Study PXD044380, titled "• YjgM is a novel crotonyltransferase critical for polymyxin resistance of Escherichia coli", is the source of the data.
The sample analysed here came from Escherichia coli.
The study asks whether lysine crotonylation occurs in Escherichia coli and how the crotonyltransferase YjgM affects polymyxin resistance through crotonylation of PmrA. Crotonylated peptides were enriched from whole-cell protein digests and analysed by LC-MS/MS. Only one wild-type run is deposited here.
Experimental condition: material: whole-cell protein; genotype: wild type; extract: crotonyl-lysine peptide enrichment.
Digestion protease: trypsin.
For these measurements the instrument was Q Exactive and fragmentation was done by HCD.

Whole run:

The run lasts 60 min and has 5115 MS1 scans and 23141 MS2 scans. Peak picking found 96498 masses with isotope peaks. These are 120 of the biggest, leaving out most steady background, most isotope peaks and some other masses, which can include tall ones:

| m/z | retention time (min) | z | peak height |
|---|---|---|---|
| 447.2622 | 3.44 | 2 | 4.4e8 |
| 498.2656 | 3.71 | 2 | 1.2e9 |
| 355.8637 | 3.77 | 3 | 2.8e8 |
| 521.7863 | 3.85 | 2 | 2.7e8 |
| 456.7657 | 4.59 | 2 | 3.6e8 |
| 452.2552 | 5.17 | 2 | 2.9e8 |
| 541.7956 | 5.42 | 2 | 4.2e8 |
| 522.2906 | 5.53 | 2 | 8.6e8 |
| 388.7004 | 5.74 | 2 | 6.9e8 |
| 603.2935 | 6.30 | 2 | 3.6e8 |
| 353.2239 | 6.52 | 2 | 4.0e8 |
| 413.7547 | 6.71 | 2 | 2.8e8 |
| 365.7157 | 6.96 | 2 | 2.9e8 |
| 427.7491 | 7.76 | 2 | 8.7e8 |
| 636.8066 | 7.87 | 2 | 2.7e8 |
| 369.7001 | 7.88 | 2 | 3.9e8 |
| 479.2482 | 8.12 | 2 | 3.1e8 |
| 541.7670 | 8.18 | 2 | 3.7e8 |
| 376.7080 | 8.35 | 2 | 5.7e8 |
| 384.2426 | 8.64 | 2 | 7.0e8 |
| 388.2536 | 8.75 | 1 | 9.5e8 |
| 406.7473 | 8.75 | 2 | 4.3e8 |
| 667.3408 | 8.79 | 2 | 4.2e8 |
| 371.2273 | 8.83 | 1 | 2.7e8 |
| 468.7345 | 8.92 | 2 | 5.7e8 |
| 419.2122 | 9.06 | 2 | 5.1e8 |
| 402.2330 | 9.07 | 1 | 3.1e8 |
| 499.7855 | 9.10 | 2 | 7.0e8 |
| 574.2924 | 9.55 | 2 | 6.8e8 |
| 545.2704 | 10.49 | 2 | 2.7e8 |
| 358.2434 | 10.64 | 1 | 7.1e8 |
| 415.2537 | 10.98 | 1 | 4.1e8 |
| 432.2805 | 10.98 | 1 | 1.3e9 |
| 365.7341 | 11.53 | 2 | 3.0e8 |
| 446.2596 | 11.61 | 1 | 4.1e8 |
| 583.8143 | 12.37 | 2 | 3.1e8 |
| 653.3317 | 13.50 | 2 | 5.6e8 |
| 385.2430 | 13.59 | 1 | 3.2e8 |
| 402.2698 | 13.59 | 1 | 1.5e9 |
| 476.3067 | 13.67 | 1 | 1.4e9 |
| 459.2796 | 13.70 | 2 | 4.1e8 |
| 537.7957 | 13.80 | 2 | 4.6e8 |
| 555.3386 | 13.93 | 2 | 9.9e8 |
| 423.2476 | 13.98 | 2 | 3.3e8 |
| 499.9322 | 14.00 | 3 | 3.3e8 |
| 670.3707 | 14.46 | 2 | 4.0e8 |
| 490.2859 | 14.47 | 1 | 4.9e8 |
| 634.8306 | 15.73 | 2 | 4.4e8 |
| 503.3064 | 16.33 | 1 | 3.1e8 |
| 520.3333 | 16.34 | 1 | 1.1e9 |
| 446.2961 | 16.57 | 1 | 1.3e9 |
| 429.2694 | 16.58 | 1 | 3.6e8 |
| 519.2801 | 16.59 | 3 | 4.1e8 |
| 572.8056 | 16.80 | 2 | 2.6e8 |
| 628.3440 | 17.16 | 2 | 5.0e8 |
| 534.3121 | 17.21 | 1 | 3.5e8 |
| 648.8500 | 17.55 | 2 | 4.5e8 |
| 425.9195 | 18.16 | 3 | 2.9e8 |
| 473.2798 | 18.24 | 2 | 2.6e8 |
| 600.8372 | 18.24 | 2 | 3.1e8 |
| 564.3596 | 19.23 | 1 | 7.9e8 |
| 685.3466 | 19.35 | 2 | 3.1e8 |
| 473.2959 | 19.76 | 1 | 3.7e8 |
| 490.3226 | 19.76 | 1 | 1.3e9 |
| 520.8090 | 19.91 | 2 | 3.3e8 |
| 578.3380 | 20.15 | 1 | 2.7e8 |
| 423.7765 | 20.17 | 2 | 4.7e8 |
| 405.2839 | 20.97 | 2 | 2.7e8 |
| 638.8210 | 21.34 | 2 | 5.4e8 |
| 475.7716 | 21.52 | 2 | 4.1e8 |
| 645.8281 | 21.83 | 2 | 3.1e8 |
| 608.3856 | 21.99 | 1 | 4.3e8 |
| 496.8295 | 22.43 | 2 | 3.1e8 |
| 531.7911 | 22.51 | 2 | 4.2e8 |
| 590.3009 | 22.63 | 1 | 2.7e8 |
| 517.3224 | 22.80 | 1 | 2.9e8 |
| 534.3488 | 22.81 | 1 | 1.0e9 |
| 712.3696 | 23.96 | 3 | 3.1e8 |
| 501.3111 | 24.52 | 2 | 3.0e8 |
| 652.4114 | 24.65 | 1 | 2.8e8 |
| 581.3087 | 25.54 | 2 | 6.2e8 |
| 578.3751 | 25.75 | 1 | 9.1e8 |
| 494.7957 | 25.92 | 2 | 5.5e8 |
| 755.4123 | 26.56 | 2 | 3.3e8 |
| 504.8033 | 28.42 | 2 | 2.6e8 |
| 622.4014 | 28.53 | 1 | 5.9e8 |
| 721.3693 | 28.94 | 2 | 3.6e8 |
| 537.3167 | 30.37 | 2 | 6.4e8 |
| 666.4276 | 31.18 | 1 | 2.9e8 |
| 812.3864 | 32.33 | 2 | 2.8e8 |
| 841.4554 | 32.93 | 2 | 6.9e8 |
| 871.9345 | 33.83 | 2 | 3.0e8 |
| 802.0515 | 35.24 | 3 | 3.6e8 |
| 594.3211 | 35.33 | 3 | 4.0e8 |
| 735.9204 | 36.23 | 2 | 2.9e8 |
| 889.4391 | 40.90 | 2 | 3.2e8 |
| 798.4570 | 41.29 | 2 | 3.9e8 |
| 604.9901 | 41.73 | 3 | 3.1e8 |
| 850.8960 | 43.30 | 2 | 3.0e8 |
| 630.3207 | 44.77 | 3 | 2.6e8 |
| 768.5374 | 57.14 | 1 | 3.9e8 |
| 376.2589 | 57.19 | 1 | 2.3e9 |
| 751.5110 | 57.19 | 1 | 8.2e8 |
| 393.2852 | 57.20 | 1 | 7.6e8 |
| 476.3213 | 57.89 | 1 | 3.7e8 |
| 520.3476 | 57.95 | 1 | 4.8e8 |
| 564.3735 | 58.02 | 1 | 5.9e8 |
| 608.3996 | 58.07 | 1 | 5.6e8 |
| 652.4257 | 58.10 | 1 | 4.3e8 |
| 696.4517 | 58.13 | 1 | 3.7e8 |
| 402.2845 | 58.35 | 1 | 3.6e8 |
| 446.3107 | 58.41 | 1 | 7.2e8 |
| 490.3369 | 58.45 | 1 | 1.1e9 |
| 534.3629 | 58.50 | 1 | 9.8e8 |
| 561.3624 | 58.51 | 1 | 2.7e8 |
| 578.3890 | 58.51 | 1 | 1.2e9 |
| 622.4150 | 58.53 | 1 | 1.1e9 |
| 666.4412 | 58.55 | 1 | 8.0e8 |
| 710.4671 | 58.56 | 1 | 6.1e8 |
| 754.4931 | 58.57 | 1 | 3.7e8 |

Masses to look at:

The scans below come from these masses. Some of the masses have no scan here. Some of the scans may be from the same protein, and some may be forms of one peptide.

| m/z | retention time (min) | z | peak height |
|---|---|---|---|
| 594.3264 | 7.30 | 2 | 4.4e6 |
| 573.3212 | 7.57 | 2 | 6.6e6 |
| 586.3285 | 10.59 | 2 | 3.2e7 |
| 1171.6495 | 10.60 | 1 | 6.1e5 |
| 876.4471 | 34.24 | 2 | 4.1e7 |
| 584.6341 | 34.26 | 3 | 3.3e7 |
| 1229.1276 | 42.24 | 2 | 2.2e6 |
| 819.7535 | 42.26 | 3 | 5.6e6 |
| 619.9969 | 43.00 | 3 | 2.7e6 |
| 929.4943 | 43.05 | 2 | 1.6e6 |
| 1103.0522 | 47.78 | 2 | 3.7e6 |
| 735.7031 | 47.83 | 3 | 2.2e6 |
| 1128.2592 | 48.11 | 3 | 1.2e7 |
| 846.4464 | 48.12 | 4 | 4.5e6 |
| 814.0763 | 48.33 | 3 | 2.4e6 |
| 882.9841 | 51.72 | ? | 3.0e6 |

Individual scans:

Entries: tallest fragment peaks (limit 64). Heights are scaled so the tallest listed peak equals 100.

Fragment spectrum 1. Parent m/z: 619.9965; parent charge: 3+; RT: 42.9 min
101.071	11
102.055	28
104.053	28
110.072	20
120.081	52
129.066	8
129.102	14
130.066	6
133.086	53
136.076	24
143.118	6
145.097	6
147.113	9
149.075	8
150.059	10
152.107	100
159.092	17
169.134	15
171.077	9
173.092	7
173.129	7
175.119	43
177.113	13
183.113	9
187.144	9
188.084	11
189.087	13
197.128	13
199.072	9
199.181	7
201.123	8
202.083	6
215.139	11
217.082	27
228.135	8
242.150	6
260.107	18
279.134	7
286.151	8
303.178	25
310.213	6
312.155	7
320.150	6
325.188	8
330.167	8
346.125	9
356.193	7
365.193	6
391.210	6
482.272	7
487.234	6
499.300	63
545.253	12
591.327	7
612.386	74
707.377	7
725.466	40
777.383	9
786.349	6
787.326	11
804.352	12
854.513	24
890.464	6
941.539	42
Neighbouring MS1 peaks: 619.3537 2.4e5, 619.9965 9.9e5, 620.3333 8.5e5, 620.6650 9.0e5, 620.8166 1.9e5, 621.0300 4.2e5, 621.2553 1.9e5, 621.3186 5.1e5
Top candidate: MQLNSTEISELIK[Crotonyl]QR
Confidence: confident, 99%
Protein: ATP synthase subunit alpha (atpA, P0ABB2)
Peaks accounted for:
101.07 imm Q
102.06 imm E
104.05 imm M
175.12 y1
260.11 b2
286.15 y2-NH3
303.18 y2
312.16 int. EIS-H2O
330.17 int. EIS
356.19 int. QLN
482.27 y3-NH3
487.23 b4
499.30 y3
612.39 y4
725.47 y5
786.35 b7-H2O
787.33 b7-NH3
804.35 b7
854.51 y6
941.54 y7

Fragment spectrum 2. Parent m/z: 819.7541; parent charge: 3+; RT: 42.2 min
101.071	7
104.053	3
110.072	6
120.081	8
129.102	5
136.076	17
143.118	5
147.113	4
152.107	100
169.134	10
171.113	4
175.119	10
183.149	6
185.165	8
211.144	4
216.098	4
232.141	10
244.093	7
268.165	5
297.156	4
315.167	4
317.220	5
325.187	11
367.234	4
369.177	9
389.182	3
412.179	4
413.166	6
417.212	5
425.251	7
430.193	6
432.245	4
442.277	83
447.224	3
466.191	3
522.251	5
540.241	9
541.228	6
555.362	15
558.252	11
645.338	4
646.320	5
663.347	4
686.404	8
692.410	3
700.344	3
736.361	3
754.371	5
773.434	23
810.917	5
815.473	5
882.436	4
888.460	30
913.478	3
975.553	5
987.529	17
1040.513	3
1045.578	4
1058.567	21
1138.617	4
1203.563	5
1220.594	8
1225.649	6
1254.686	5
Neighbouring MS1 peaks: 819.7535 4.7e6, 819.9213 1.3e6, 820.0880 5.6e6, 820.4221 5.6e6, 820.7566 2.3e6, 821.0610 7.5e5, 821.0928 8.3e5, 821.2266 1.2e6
Top candidate: QSVDQPVQTGYK[Crotonyl]AVDSMIPIGR
Confidence: confident, 99%
Protein: ATP synthase subunit alpha (atpA, P0ABB2)
Peaks accounted for:
101.07 a1
104.05 imm M
136.08 imm Y
143.12 int. AV-CO
171.11 int. AV
175.12 y1
183.15 int. IP-CO
211.14 int. IP
216.10 b2
232.14 y2
244.09 int. DQ
268.17 int. K[Crotonyl]A
297.16 b3-H2O
315.17 b3
325.19 int. QPV
367.23 int. K[Crotonyl]AV
412.18 b4-H2O
413.17 b4-NH3
417.21 int. GYK[Crotonyl]
425.25 y4-NH3
430.19 b4
442.28 y4
540.24 b5-H2O
541.23 b5-NH3
555.36 y5
558.25 b5
646.32 int. PVQTGY
686.40 y6
700.34 b12(2+)
736.36 b7-H2O
754.37 b7
773.43 y7
882.44 b8
888.46 y8
987.53 y9
1058.57 y10
1203.56 b11
1254.69 y11

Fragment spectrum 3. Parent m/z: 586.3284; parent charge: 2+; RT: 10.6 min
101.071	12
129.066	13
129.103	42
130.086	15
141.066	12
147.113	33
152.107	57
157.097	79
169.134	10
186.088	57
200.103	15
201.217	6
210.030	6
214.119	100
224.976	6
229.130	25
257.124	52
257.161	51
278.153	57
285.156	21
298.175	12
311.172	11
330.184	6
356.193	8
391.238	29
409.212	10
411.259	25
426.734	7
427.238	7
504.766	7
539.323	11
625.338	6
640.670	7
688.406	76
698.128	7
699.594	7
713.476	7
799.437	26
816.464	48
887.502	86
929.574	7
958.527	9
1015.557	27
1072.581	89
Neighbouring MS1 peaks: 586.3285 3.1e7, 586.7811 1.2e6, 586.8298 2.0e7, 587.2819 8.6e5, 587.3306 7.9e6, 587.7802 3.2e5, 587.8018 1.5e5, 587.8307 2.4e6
Top candidate: VGGAAQTK[Crotonyl]IMK
Confidence: confident, 99%
Protein: ATP synthase subunit alpha (atpA, P0ABB2)
Peaks accounted for:
101.07 imm Q
129.07 int. GA
129.10 a2
130.09 y1-NH3
147.11 y1
157.10 b2
186.09 int. GGA
200.10 int. AQ
214.12 b3
257.12 int. GGAA
257.16 a4
278.15 y2
285.16 b4
298.18 int. TK[Crotonyl]
356.19 b5
391.24 y3
411.26 int. TK[Crotonyl]I
504.77 b10-NH3(2+)
539.32 int. QTK[Crotonyl]I
688.41 y5
799.44 y6-NH3
816.46 y6
887.50 y7
1015.56 y9
1072.58 y10

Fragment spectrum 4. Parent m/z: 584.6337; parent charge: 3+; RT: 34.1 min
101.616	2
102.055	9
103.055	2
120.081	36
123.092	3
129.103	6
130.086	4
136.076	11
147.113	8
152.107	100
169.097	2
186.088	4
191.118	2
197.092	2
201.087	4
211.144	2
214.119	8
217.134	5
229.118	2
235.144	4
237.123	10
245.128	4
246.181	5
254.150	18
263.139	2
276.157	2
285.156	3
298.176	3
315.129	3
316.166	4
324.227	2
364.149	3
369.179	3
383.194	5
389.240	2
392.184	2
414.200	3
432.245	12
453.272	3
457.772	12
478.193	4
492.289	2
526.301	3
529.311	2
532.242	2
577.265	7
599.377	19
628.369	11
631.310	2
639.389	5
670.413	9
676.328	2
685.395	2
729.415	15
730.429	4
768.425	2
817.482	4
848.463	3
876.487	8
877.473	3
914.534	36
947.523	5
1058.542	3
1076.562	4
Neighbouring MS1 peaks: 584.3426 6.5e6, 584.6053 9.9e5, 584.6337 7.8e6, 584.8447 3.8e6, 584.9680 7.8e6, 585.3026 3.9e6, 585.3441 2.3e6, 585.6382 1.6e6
Top candidate: VNAEYVEAFTK[Crotonyl]GEVK
Confidence: confident, 99%
Protein: ATP synthase subunit alpha (atpA, P0ABB2)
Peaks accounted for:
102.06 imm E
120.08 imm F
129.10 y1-H2O
130.09 y1-NH3
136.08 imm Y
147.11 y1
197.09 b2-NH3
214.12 b2
246.18 y2
285.16 b3
315.13 int. NAE
364.15 int. AEY
383.19 int. K[Crotonyl]GE
392.18 int. EYV
414.20 b4
432.25 y4
478.19 int. NAEY
577.27 b5
628.37 y5
676.33 b6
729.42 y6
876.49 y7
947.52 y8
1058.54 y9-H2O
1076.56 y9

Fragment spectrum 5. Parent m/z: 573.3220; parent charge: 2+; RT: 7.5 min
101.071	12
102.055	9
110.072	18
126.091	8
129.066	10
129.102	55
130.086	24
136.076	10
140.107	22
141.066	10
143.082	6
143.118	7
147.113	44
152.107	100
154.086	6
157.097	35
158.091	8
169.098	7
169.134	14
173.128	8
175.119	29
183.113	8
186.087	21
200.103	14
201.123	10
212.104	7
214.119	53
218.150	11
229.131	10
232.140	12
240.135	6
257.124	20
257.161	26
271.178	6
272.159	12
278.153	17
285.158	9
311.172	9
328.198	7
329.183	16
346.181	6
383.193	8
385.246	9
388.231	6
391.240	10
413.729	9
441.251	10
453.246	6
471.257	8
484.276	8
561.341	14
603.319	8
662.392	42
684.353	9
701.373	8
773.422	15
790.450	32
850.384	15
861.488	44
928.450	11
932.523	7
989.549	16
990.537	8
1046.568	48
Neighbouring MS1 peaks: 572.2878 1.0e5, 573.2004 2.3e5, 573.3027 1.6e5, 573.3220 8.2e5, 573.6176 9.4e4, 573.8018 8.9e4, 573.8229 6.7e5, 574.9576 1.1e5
Compared with scan 3, the neutral mass is about 26.01 Da lighter. Recurring here: that scan's b2, b3, b4, y1, y2 and y3. Moved by the same mass: scan 3's y5 to 662.39, y6 to 790.45, y7 to 861.49, y9 to 989.55, y10 to 1046.57.
Top candidate: VGGAAQTK[Acetyl]IMK
Confidence: fairly confident, 90%
Protein: ATP synthase subunit alpha (atpA, P0ABB2)
Peaks accounted for:
101.07 imm Q
126.09 imm K(ac)-NH3
129.07 int. GA
129.10 a2
130.09 y1-NH3
143.08 int. AA
143.12 imm K(ac)
147.11 y1
157.10 b2
186.09 int. GGA
200.10 int. AQ
214.12 b3
257.12 int. GGAA
257.16 a4
272.16 int. TK[Acetyl]
278.15 y2
285.16 b4
385.25 int. TK[Acetyl]I
391.24 y3
471.26 int. AQTK[Acetyl]
561.34 y4
662.39 y5
773.42 y6-NH3
790.45 y6
861.49 y7
932.52 y8
989.55 y9
1046.57 y10

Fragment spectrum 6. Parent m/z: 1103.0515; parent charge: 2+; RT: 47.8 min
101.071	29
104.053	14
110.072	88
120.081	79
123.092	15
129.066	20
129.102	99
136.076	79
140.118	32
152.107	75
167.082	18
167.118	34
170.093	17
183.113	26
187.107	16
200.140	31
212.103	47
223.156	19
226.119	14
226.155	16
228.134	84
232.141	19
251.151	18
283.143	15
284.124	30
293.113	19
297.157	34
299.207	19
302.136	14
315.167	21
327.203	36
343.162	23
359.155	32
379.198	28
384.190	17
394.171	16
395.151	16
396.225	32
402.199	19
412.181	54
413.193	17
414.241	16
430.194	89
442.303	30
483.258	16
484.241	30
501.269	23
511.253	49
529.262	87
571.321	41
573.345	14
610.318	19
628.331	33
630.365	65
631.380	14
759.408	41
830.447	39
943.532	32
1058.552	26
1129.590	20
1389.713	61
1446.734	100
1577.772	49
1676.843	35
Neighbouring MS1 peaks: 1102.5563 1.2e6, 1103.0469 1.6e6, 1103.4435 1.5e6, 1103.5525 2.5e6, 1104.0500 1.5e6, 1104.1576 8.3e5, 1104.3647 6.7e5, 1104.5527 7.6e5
Top candidate: DSVGAVVMGPYADLAEGMK[Crotonyl]VK
Confidence: confident, 99%
Protein: ATP synthase subunit alpha (atpA, P0ABB2)
Peaks accounted for:
101.07 int. GA-CO
104.05 imm M
129.07 int. GA
129.10 y1-H2O
136.08 imm Y
187.11 int. SV
228.13 int. VGA
284.12 b3-H2O
302.14 b3
315.17 int. SVGA
327.20 int. VGAV
359.16 b4
402.20 a5
412.18 b5-H2O
430.19 b5
442.30 y3
501.27 a6
511.25 b6-H2O
529.26 b6
573.35 y4
610.32 b7-H2O
628.33 b7
630.37 y5
759.41 y6
830.45 y7
943.53 y8
1058.55 y9
1129.59 y10
1389.71 y12
1446.73 y13
1577.77 y14
1676.84 y15

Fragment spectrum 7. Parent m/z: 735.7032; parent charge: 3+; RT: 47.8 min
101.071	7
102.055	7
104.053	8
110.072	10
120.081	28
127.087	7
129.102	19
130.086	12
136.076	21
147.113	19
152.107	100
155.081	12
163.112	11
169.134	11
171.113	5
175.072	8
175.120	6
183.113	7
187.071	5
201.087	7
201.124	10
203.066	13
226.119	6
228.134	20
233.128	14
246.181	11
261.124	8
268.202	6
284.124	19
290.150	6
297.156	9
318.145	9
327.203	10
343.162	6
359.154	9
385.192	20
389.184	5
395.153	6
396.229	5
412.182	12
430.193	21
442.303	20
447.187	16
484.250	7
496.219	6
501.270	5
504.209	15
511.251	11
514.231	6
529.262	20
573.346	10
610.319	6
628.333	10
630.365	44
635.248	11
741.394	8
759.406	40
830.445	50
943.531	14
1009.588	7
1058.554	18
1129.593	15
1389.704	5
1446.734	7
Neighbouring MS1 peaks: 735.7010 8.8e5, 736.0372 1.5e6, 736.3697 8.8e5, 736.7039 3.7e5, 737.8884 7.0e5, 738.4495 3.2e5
The same neutral mass as scan 6, at another charge and at about the same time. The peaks in common include scan 6's y5, y6, y7, y8, y9, y10, y12 and y13.
Top candidate: DSVGAVVMGPYADLAEGMK[Crotonyl]VK
Confidence: confident, 99%
Protein: ATP synthase subunit alpha (atpA, P0ABB2)
Peaks accounted for:
102.06 imm E
104.05 imm M
127.09 int. GP-CO
129.10 y1-H2O
130.09 y1-NH3
136.08 imm Y
147.11 y1
155.08 int. GP
171.11 int. AV
175.07 a2
187.07 int. AD
201.09 int. AE
203.07 b2
228.13 int. VGA
233.13 int. PY-CO
246.18 y2
261.12 int. PY
284.12 b3-H2O
318.15 int. GPY
327.20 int. VGAV
359.15 b4
385.19 int. GMK[Crotonyl]
389.18 int. GPYA
412.18 b5-H2O
430.19 b5
442.30 y3
447.19 int. PYAD
501.27 a6
511.25 b6-H2O
514.23 int. EGMK[Crotonyl]
529.26 b6
573.35 y4
610.32 b7-H2O
628.33 b7
630.37 y5
741.39 y6-H2O
759.41 y6
830.45 y7
943.53 y8
1058.55 y9
1129.59 y10
1389.70 y12
1446.73 y13

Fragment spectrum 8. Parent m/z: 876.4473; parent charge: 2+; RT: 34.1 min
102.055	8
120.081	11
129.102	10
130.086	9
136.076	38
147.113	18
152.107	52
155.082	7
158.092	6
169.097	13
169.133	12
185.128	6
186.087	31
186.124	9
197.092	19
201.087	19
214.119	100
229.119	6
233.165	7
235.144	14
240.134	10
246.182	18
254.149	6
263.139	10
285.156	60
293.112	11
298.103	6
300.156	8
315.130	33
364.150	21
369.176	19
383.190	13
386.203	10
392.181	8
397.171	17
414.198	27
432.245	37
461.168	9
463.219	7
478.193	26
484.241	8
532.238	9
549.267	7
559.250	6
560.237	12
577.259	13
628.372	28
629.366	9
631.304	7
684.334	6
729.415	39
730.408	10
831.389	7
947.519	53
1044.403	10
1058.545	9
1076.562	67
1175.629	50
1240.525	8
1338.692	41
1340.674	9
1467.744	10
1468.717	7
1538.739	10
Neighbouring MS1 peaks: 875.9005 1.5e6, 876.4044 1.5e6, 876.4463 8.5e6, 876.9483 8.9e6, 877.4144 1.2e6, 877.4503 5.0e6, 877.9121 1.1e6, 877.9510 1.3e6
The same neutral mass as scan 4, at another charge and at about the same time. Shared peaks include scan 4's b5, y1, y2, y4, y5, y6, y8 and y9.
Top candidate: VNAEYVEAFTK[Crotonyl]GEVK
Confidence: confident, 99%
Protein: ATP synthase subunit alpha (atpA, P0ABB2)
Peaks accounted for:
102.06 imm E
120.08 imm F
129.10 y1-H2O
130.09 y1-NH3
136.08 imm Y
147.11 y1
158.09 int. NA-CO
186.09 int. NA
186.12 a2
197.09 b2-NH3
201.09 int. AE
214.12 b2
229.12 int. VE
235.14 int. YV-CO
246.18 y2
254.15 int. K[Crotonyl]G
263.14 int. YV
285.16 b3
293.11 int. EY
300.16 int. VEA
315.13 int. NAE
364.15 int. AEY
383.19 int. K[Crotonyl]GE
386.20 a4
392.18 int. EYV
397.17 b4-NH3
414.20 b4
432.25 y4
463.22 int. AEYV
478.19 int. NAEY
484.24 int. TK[Crotonyl]GE
549.27 a5
559.25 b5-H2O
560.24 b5-NH3
577.26 b5
628.37 y5
729.42 y6
947.52 y8
1058.55 y9-H2O
1076.56 y9
1175.63 y10
1338.69 y11
1467.74 y12

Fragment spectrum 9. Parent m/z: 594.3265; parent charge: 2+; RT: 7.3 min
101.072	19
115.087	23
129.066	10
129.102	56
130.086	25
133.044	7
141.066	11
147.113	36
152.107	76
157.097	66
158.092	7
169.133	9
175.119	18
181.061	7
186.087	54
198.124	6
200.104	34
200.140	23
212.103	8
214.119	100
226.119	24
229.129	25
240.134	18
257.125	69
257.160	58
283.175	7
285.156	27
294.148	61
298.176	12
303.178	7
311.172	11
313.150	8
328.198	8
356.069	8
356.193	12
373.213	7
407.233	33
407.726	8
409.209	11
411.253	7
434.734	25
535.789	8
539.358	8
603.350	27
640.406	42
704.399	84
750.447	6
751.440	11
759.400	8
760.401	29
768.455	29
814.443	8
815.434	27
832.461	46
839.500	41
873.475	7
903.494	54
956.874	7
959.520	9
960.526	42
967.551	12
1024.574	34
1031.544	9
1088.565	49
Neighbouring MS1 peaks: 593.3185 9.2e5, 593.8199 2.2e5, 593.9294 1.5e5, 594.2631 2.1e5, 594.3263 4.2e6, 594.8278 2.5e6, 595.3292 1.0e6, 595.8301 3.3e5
Compared with scan 3, the neutral mass is about 16.00 Da heavier. Recurring here: that scan's b2, b3, b4, b5 and y1. Moved by the same mass: scan 3's y2 to 294.15, y3 to 407.23, y5 to 704.40, y6 to 832.46, y7 to 903.49.
Top candidate: VGGAAQTK[Crotonyl]IM[Oxidation]K
Confidence: confident, 99%
Protein: ATP synthase subunit alpha (atpA, P0ABB2)
Peaks accounted for:
101.07 imm Q
129.07 int. GA
129.10 a2
130.09 y1-NH3
147.11 y1
157.10 b2
186.09 int. GGA
200.10 int. AQ
214.12 b3
257.13 int. GGAA
257.16 a4
285.16 b4
294.15 y2
298.18 int. TK[Crotonyl]
328.20 a5
356.19 b5
407.23 y3
407.73 y6-H2O(2+)
535.79 y10-H2O(2+)
539.36 y4-CH4SO
603.35 y4
640.41 y5-CH4SO
704.40 y5
814.44 y6-H2O
815.43 y6-NH3
832.46 y6
839.50 y7-CH4SO
903.49 y7
967.55 y9-CH4SO
1024.57 y10-CH4SO
1031.54 y9
1088.57 y10

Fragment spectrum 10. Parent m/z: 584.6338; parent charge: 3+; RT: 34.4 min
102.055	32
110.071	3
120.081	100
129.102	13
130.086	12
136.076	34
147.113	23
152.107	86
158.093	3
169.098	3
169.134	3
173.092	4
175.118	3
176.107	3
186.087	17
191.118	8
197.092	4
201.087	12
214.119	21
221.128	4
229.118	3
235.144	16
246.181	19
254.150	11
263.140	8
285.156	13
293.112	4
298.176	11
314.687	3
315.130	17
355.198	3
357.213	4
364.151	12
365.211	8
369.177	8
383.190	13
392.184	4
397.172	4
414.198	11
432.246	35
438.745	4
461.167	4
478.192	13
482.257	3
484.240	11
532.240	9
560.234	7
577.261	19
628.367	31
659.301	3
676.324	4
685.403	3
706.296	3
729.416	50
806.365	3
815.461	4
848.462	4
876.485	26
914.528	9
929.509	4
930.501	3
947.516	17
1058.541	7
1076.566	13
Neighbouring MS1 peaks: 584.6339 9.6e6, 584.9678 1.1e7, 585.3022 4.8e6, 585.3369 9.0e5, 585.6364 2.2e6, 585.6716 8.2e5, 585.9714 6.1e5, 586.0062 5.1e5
The same precursor as scan 4 and at about the same time. Shared peaks include that scan's y1, y2, y4, y5, y6, y7, y8 and y9.
Top candidate: VNAEYVEAFTK[Crotonyl]GEVK
Confidence: confident, 99%
Protein: ATP synthase subunit alpha (atpA, P0ABB2)
Peaks accounted for:
102.06 imm E
120.08 imm F
129.10 y1-H2O
130.09 y1-NH3
136.08 imm Y
147.11 y1
158.09 int. NA-CO
173.09 int. AE-CO
186.09 int. NA
197.09 b2-NH3
201.09 int. AE
214.12 b2
229.12 int. VE
235.14 int. YV-CO
246.18 y2
254.15 int. K[Crotonyl]G
263.14 int. YV
285.16 b3
293.11 int. EY
298.18 int. TK[Crotonyl]
314.69 y5(2+)
315.13 int. NAE
355.20 int. TK[Crotonyl]G
357.21 y3-H2O
364.15 int. AEY
365.21 y6(2+)
383.19 int. K[Crotonyl]GE
392.18 int. EYV
397.17 b4-NH3
414.20 b4
432.25 y4
438.75 y7(2+)
478.19 int. NAEY
484.24 int. TK[Crotonyl]GE
560.23 b5-NH3
577.26 b5
628.37 y5
659.30 b6-NH3
676.32 b6
729.42 y6
876.49 y7
929.51 y8-H2O
930.50 y8-NH3
947.52 y8
1076.57 y9

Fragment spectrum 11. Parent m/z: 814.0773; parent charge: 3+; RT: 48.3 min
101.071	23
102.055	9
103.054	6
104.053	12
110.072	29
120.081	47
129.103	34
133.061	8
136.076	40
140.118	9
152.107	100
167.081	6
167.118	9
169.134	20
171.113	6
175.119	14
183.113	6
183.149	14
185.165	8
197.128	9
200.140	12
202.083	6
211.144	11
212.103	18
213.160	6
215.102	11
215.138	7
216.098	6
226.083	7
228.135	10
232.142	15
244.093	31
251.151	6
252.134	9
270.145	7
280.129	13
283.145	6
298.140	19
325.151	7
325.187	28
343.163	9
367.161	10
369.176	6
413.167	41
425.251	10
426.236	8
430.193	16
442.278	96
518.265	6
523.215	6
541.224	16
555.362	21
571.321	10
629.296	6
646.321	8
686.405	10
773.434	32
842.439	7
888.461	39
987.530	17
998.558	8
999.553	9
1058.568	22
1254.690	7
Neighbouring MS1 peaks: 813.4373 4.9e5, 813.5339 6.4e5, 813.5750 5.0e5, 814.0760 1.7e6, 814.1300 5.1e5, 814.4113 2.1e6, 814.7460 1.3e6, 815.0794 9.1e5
Against scan 2, this peptide measures about 17.03 Da lighter. The peaks in common include that scan's y4, y5, y6, y7, y8, y9, y10 and y11. Moved by the same mass: scan 2's b3 to 298.14, b4 to 413.17, b5 to 541.22.
Top candidate: [Gln->pyro-Glu]-QSVDQPVQTGYK[Crotonyl]AVDSMIPIGR
Confidence: confident, 99%
Protein: ATP synthase subunit alpha (atpA, P0ABB2)
Peaks accounted for:
101.07 imm Q
104.05 imm M
136.08 imm Y
169.13 int. PV-CO
171.11 int. AV
175.12 y1
183.15 int. IP-CO
197.13 int. PV
200.14 int. VQ-CO
211.14 int. IP
215.10 int. VD
216.10 int. DQ-CO
228.14 int. VQ
232.14 y2
244.09 int. DQ
270.15 a3
280.13 b3-H2O
298.14 b3
325.19 int. QPV
343.16 int. VDQ
413.17 b4
425.25 y4-NH3
426.24 int. PVQT
430.19 int. SVDQ
442.28 y4
518.27 int. TGYK[Crotonyl]
523.22 b5-H2O
541.22 b5
555.36 y5
646.32 int. PVQTGY
686.41 y6
773.43 y7
888.46 y8
987.53 y9
1058.57 y10
1254.69 y11

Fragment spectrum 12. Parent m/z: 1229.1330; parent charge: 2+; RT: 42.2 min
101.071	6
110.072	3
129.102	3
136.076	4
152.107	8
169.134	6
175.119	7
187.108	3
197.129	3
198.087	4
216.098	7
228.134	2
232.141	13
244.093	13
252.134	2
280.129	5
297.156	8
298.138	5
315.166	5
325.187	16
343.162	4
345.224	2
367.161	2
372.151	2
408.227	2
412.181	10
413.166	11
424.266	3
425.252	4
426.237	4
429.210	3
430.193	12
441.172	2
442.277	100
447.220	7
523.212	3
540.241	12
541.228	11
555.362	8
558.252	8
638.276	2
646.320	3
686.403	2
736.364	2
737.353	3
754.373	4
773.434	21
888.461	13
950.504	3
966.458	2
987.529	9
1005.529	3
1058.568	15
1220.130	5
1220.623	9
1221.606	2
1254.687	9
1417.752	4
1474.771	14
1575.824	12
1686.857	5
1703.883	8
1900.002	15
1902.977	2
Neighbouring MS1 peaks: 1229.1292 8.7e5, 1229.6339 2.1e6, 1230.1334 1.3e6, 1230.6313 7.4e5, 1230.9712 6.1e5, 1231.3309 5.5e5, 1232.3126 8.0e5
Same neutral mass as scan 2, in a different charge state and at about the same time. Shared peaks include scan 2's y4, y5, y6, y7, y8, y9, y10 and y11.
Top candidate: QSVDQPVQTGYK[Crotonyl]AVDSMIPIGR
Confidence: fairly confident, 90%
Protein: ATP synthase subunit alpha (atpA, P0ABB2)
Peaks accounted for:
101.07 a1
136.08 imm Y
169.13 int. PV-CO
175.12 y1
187.11 int. SV
197.13 int. PV
198.09 b2-H2O
216.10 b2
228.13 int. VQ
232.14 y2
244.09 int. DQ
297.16 b3-H2O
298.14 b3-NH3
315.17 b3
325.19 int. QPV
343.16 int. VDQ
345.22 y3
412.18 b4-H2O
413.17 b4-NH3
424.27 y4-H2O
425.25 y4-NH3
426.24 int. PVQT
430.19 b4
442.28 y4
540.24 b5-H2O
541.23 b5-NH3
555.36 y5
558.25 b5
638.28 b6-NH3
646.32 int. PVQTGY
686.40 y6
736.36 b7-H2O
737.35 b7-NH3
754.37 b7
773.43 y7
888.46 y8
950.50 y17(2+)
966.46 b9-NH3
987.53 y9
1005.53 y18-H2O(2+)
1058.57 y10
1220.13 p-H2O(2+)
1220.62 p-NH3(2+)
1254.69 y11
1417.75 y12
1474.77 y13
1575.82 y14
1686.86 y15-NH3
1703.88 y15
1900.00 y17

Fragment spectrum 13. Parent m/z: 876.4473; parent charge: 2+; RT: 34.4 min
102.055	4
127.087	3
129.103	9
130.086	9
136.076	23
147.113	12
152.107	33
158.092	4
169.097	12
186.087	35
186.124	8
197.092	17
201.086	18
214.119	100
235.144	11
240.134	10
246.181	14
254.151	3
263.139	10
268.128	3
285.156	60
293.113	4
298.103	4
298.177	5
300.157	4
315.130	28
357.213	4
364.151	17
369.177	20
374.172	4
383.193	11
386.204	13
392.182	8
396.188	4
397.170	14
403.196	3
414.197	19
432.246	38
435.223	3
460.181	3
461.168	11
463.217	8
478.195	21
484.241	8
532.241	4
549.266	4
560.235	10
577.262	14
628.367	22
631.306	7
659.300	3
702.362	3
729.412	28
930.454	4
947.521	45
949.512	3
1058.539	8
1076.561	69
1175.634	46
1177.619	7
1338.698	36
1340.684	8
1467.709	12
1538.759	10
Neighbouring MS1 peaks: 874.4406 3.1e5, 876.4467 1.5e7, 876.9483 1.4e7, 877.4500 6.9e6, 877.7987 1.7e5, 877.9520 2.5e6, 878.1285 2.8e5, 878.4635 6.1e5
The same precursor as scan 8 and at about the same time. The peaks in common include scan 8's y2, y4, y5, y6, y8, y9, y10 and y11.
Top candidate: VNAEYVEAFTK[Crotonyl]GEVK
Confidence: confident, 99%
Protein: ATP synthase subunit alpha (atpA, P0ABB2)
Peaks accounted for:
102.06 imm E
129.10 y1-H2O
130.09 y1-NH3
136.08 imm Y
147.11 y1
158.09 int. NA-CO
186.09 int. NA
186.12 a2
197.09 b2-NH3
201.09 int. AE
214.12 b2
235.14 int. YV-CO
246.18 y2
254.15 int. K[Crotonyl]G
263.14 int. YV
268.13 b3-NH3
285.16 b3
293.11 int. EY
298.18 int. TK[Crotonyl]
300.16 int. VEA
315.13 int. NAE
357.21 y3-H2O
364.15 int. AEY
374.17 int. EYV-H2O
383.19 int. K[Crotonyl]GE
386.20 a4
392.18 int. EYV
396.19 b4-H2O
397.17 b4-NH3
414.20 b4
432.25 y4
463.22 int. AEYV
478.20 int. NAEY
484.24 int. TK[Crotonyl]GE
549.27 a5
560.24 b5-NH3
577.26 b5
628.37 y5
659.30 b6-NH3
729.41 y6
947.52 y8
1076.56 y9
1175.63 y10
1338.70 y11
1538.76 y13

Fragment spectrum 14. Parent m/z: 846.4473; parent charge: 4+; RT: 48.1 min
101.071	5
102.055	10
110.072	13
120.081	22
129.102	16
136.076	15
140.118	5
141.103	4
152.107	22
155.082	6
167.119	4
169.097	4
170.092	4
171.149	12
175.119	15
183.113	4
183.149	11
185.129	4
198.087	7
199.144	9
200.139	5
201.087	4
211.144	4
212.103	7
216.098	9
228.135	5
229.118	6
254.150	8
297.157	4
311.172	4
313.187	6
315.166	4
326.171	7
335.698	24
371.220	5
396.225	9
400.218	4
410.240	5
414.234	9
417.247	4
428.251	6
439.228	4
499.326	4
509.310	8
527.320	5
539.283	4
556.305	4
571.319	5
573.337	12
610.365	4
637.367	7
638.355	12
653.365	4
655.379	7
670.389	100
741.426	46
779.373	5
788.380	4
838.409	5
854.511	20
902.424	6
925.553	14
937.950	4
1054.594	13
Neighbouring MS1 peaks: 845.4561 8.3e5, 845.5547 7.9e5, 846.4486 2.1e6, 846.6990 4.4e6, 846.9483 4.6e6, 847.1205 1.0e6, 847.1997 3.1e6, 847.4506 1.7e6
Top candidate: VVNTLGAPIDGK[Crotonyl]GPLDHDGFSAVEAIAPGVIER
Confidence: fairly confident, 90%
Protein: ATP synthase subunit alpha (atpA, P0ABB2)
Peaks accounted for:
102.06 imm E
110.07 imm H
120.08 imm F
141.10 int. AP-CO
155.08 int. GP
169.10 int. AP
171.15 a2
175.12 y1
183.15 int. PI-CO
185.13 int. AI
198.09 int. NT-H2O
199.14 b2
201.09 int. EA
211.14 int. PI
216.10 int. NT
229.12 int. ID
254.15 int. GK[Crotonyl]
297.16 int. VNT-H2O
311.17 int. GK[Crotonyl]G
313.19 b3
315.17 int. VNT
326.17 int. PID
335.70 y6(2+)
371.22 y7(2+)
396.23 b4-H2O
400.22 y3-NH3
414.23 b4
417.25 y3
428.25 int. VNTL
499.33 a5
509.31 b5-H2O
527.32 b5
556.31 y5-NH3
573.34 y5
637.37 b7-H2O
638.36 b7-NH3
653.37 y6-NH3
655.38 b7
670.39 y6
741.43 y7
854.51 y8
925.55 y9
1054.59 y10

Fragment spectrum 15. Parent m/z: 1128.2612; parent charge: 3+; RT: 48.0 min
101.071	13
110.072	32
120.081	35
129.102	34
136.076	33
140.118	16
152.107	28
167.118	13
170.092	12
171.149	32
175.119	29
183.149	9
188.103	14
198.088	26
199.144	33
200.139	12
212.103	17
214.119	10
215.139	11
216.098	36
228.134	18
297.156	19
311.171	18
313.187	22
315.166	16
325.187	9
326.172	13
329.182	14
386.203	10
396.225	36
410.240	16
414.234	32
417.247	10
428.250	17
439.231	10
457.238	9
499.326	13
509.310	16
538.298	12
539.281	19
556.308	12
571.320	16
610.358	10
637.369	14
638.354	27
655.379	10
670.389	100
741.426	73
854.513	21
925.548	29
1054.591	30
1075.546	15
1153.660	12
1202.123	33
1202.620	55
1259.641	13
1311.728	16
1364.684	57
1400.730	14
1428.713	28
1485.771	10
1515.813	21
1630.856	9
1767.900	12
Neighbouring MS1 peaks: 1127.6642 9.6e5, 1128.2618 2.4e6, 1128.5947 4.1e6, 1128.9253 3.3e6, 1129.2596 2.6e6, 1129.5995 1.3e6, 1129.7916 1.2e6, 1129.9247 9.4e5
Same neutral mass as scan 14, in a different charge state and at about the same time. Shared peaks include scan 14's b7, y1, y3, y6, y7, y8, y9 and y10.
Top candidate: VVNTLGAPIDGK[Crotonyl]GPLDHDGFSAVEAIAPGVIER
Confidence: confident, 99%
Protein: ATP synthase subunit alpha (atpA, P0ABB2)
Peaks accounted for:
110.07 imm H
120.08 imm F
171.15 a2
175.12 y1
188.10 int. NT-CO
198.09 int. NT-H2O
199.14 b2
214.12 int. VN
215.14 int. TL
216.10 int. NT
297.16 int. VNT-H2O
311.17 int. GK[Crotonyl]G
313.19 b3
315.17 int. VNT
325.19 int. APGV
326.17 int. PID
329.18 int. NTL
386.20 int. NTLG
396.23 b4-H2O
414.23 b4
417.25 y3
428.25 int. VNTL
509.31 b5-H2O
556.31 y5-NH3
637.37 b7-H2O
638.35 b7-NH3
655.38 b7
670.39 y6
741.43 y7
854.51 y8
925.55 y9
1054.59 y10
1075.55 y21(2+)
1153.66 y11
1202.12 y23(2+)
1202.62 y23(2+) 13C
1259.64 y24(2+)
1311.73 y13
1515.81 y15
1630.86 y16
1767.90 y17

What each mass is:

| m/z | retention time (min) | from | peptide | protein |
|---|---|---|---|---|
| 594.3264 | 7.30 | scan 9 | VGGAAQTK[Crotonyl]IM[Oxidation]K | atpA |
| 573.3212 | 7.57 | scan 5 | VGGAAQTK[Acetyl]IMK | atpA |
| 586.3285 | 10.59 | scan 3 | VGGAAQTK[Crotonyl]IMK | atpA |
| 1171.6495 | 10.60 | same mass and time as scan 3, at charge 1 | VGGAAQTK[Crotonyl]IMK | atpA |
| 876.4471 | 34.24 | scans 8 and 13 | VNAEYVEAFTK[Crotonyl]GEVK | atpA |
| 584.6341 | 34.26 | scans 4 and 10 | VNAEYVEAFTK[Crotonyl]GEVK | atpA |
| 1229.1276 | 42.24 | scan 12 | QSVDQPVQTGYK[Crotonyl]AVDSMIPIGR | atpA |
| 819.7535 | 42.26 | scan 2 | QSVDQPVQTGYK[Crotonyl]AVDSMIPIGR | atpA |
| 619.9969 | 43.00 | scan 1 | MQLNSTEISELIK[Crotonyl]QR | atpA |
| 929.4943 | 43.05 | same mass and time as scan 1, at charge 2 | MQLNSTEISELIK[Crotonyl]QR | atpA |
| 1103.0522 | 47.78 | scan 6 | DSVGAVVMGPYADLAEGMK[Crotonyl]VK | atpA |
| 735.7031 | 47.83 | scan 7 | DSVGAVVMGPYADLAEGMK[Crotonyl]VK | atpA |
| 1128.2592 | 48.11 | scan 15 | VVNTLGAPIDGK[Crotonyl]GPLDHDGFSAVEAIAPGVIER | atpA |
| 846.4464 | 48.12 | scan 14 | VVNTLGAPIDGK[Crotonyl]GPLDHDGFSAVEAIAPGVIER | atpA |
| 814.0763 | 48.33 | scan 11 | [Gln->pyro-Glu]-QSVDQPVQTGYK[Crotonyl]AVDSMIPIGR | atpA |
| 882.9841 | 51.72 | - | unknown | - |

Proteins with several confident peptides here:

- Scans 1, 2, 3, 4, 5, 6, 7, 8, 9, 10, 11, 12, 13, 14 and 15: 6 peptides of ATP synthase subunit alpha (atpA, P0ABB2). These scans cover residues 1-15, 69-89, 107-161, 304-318 and 377-387 of its 513 residues.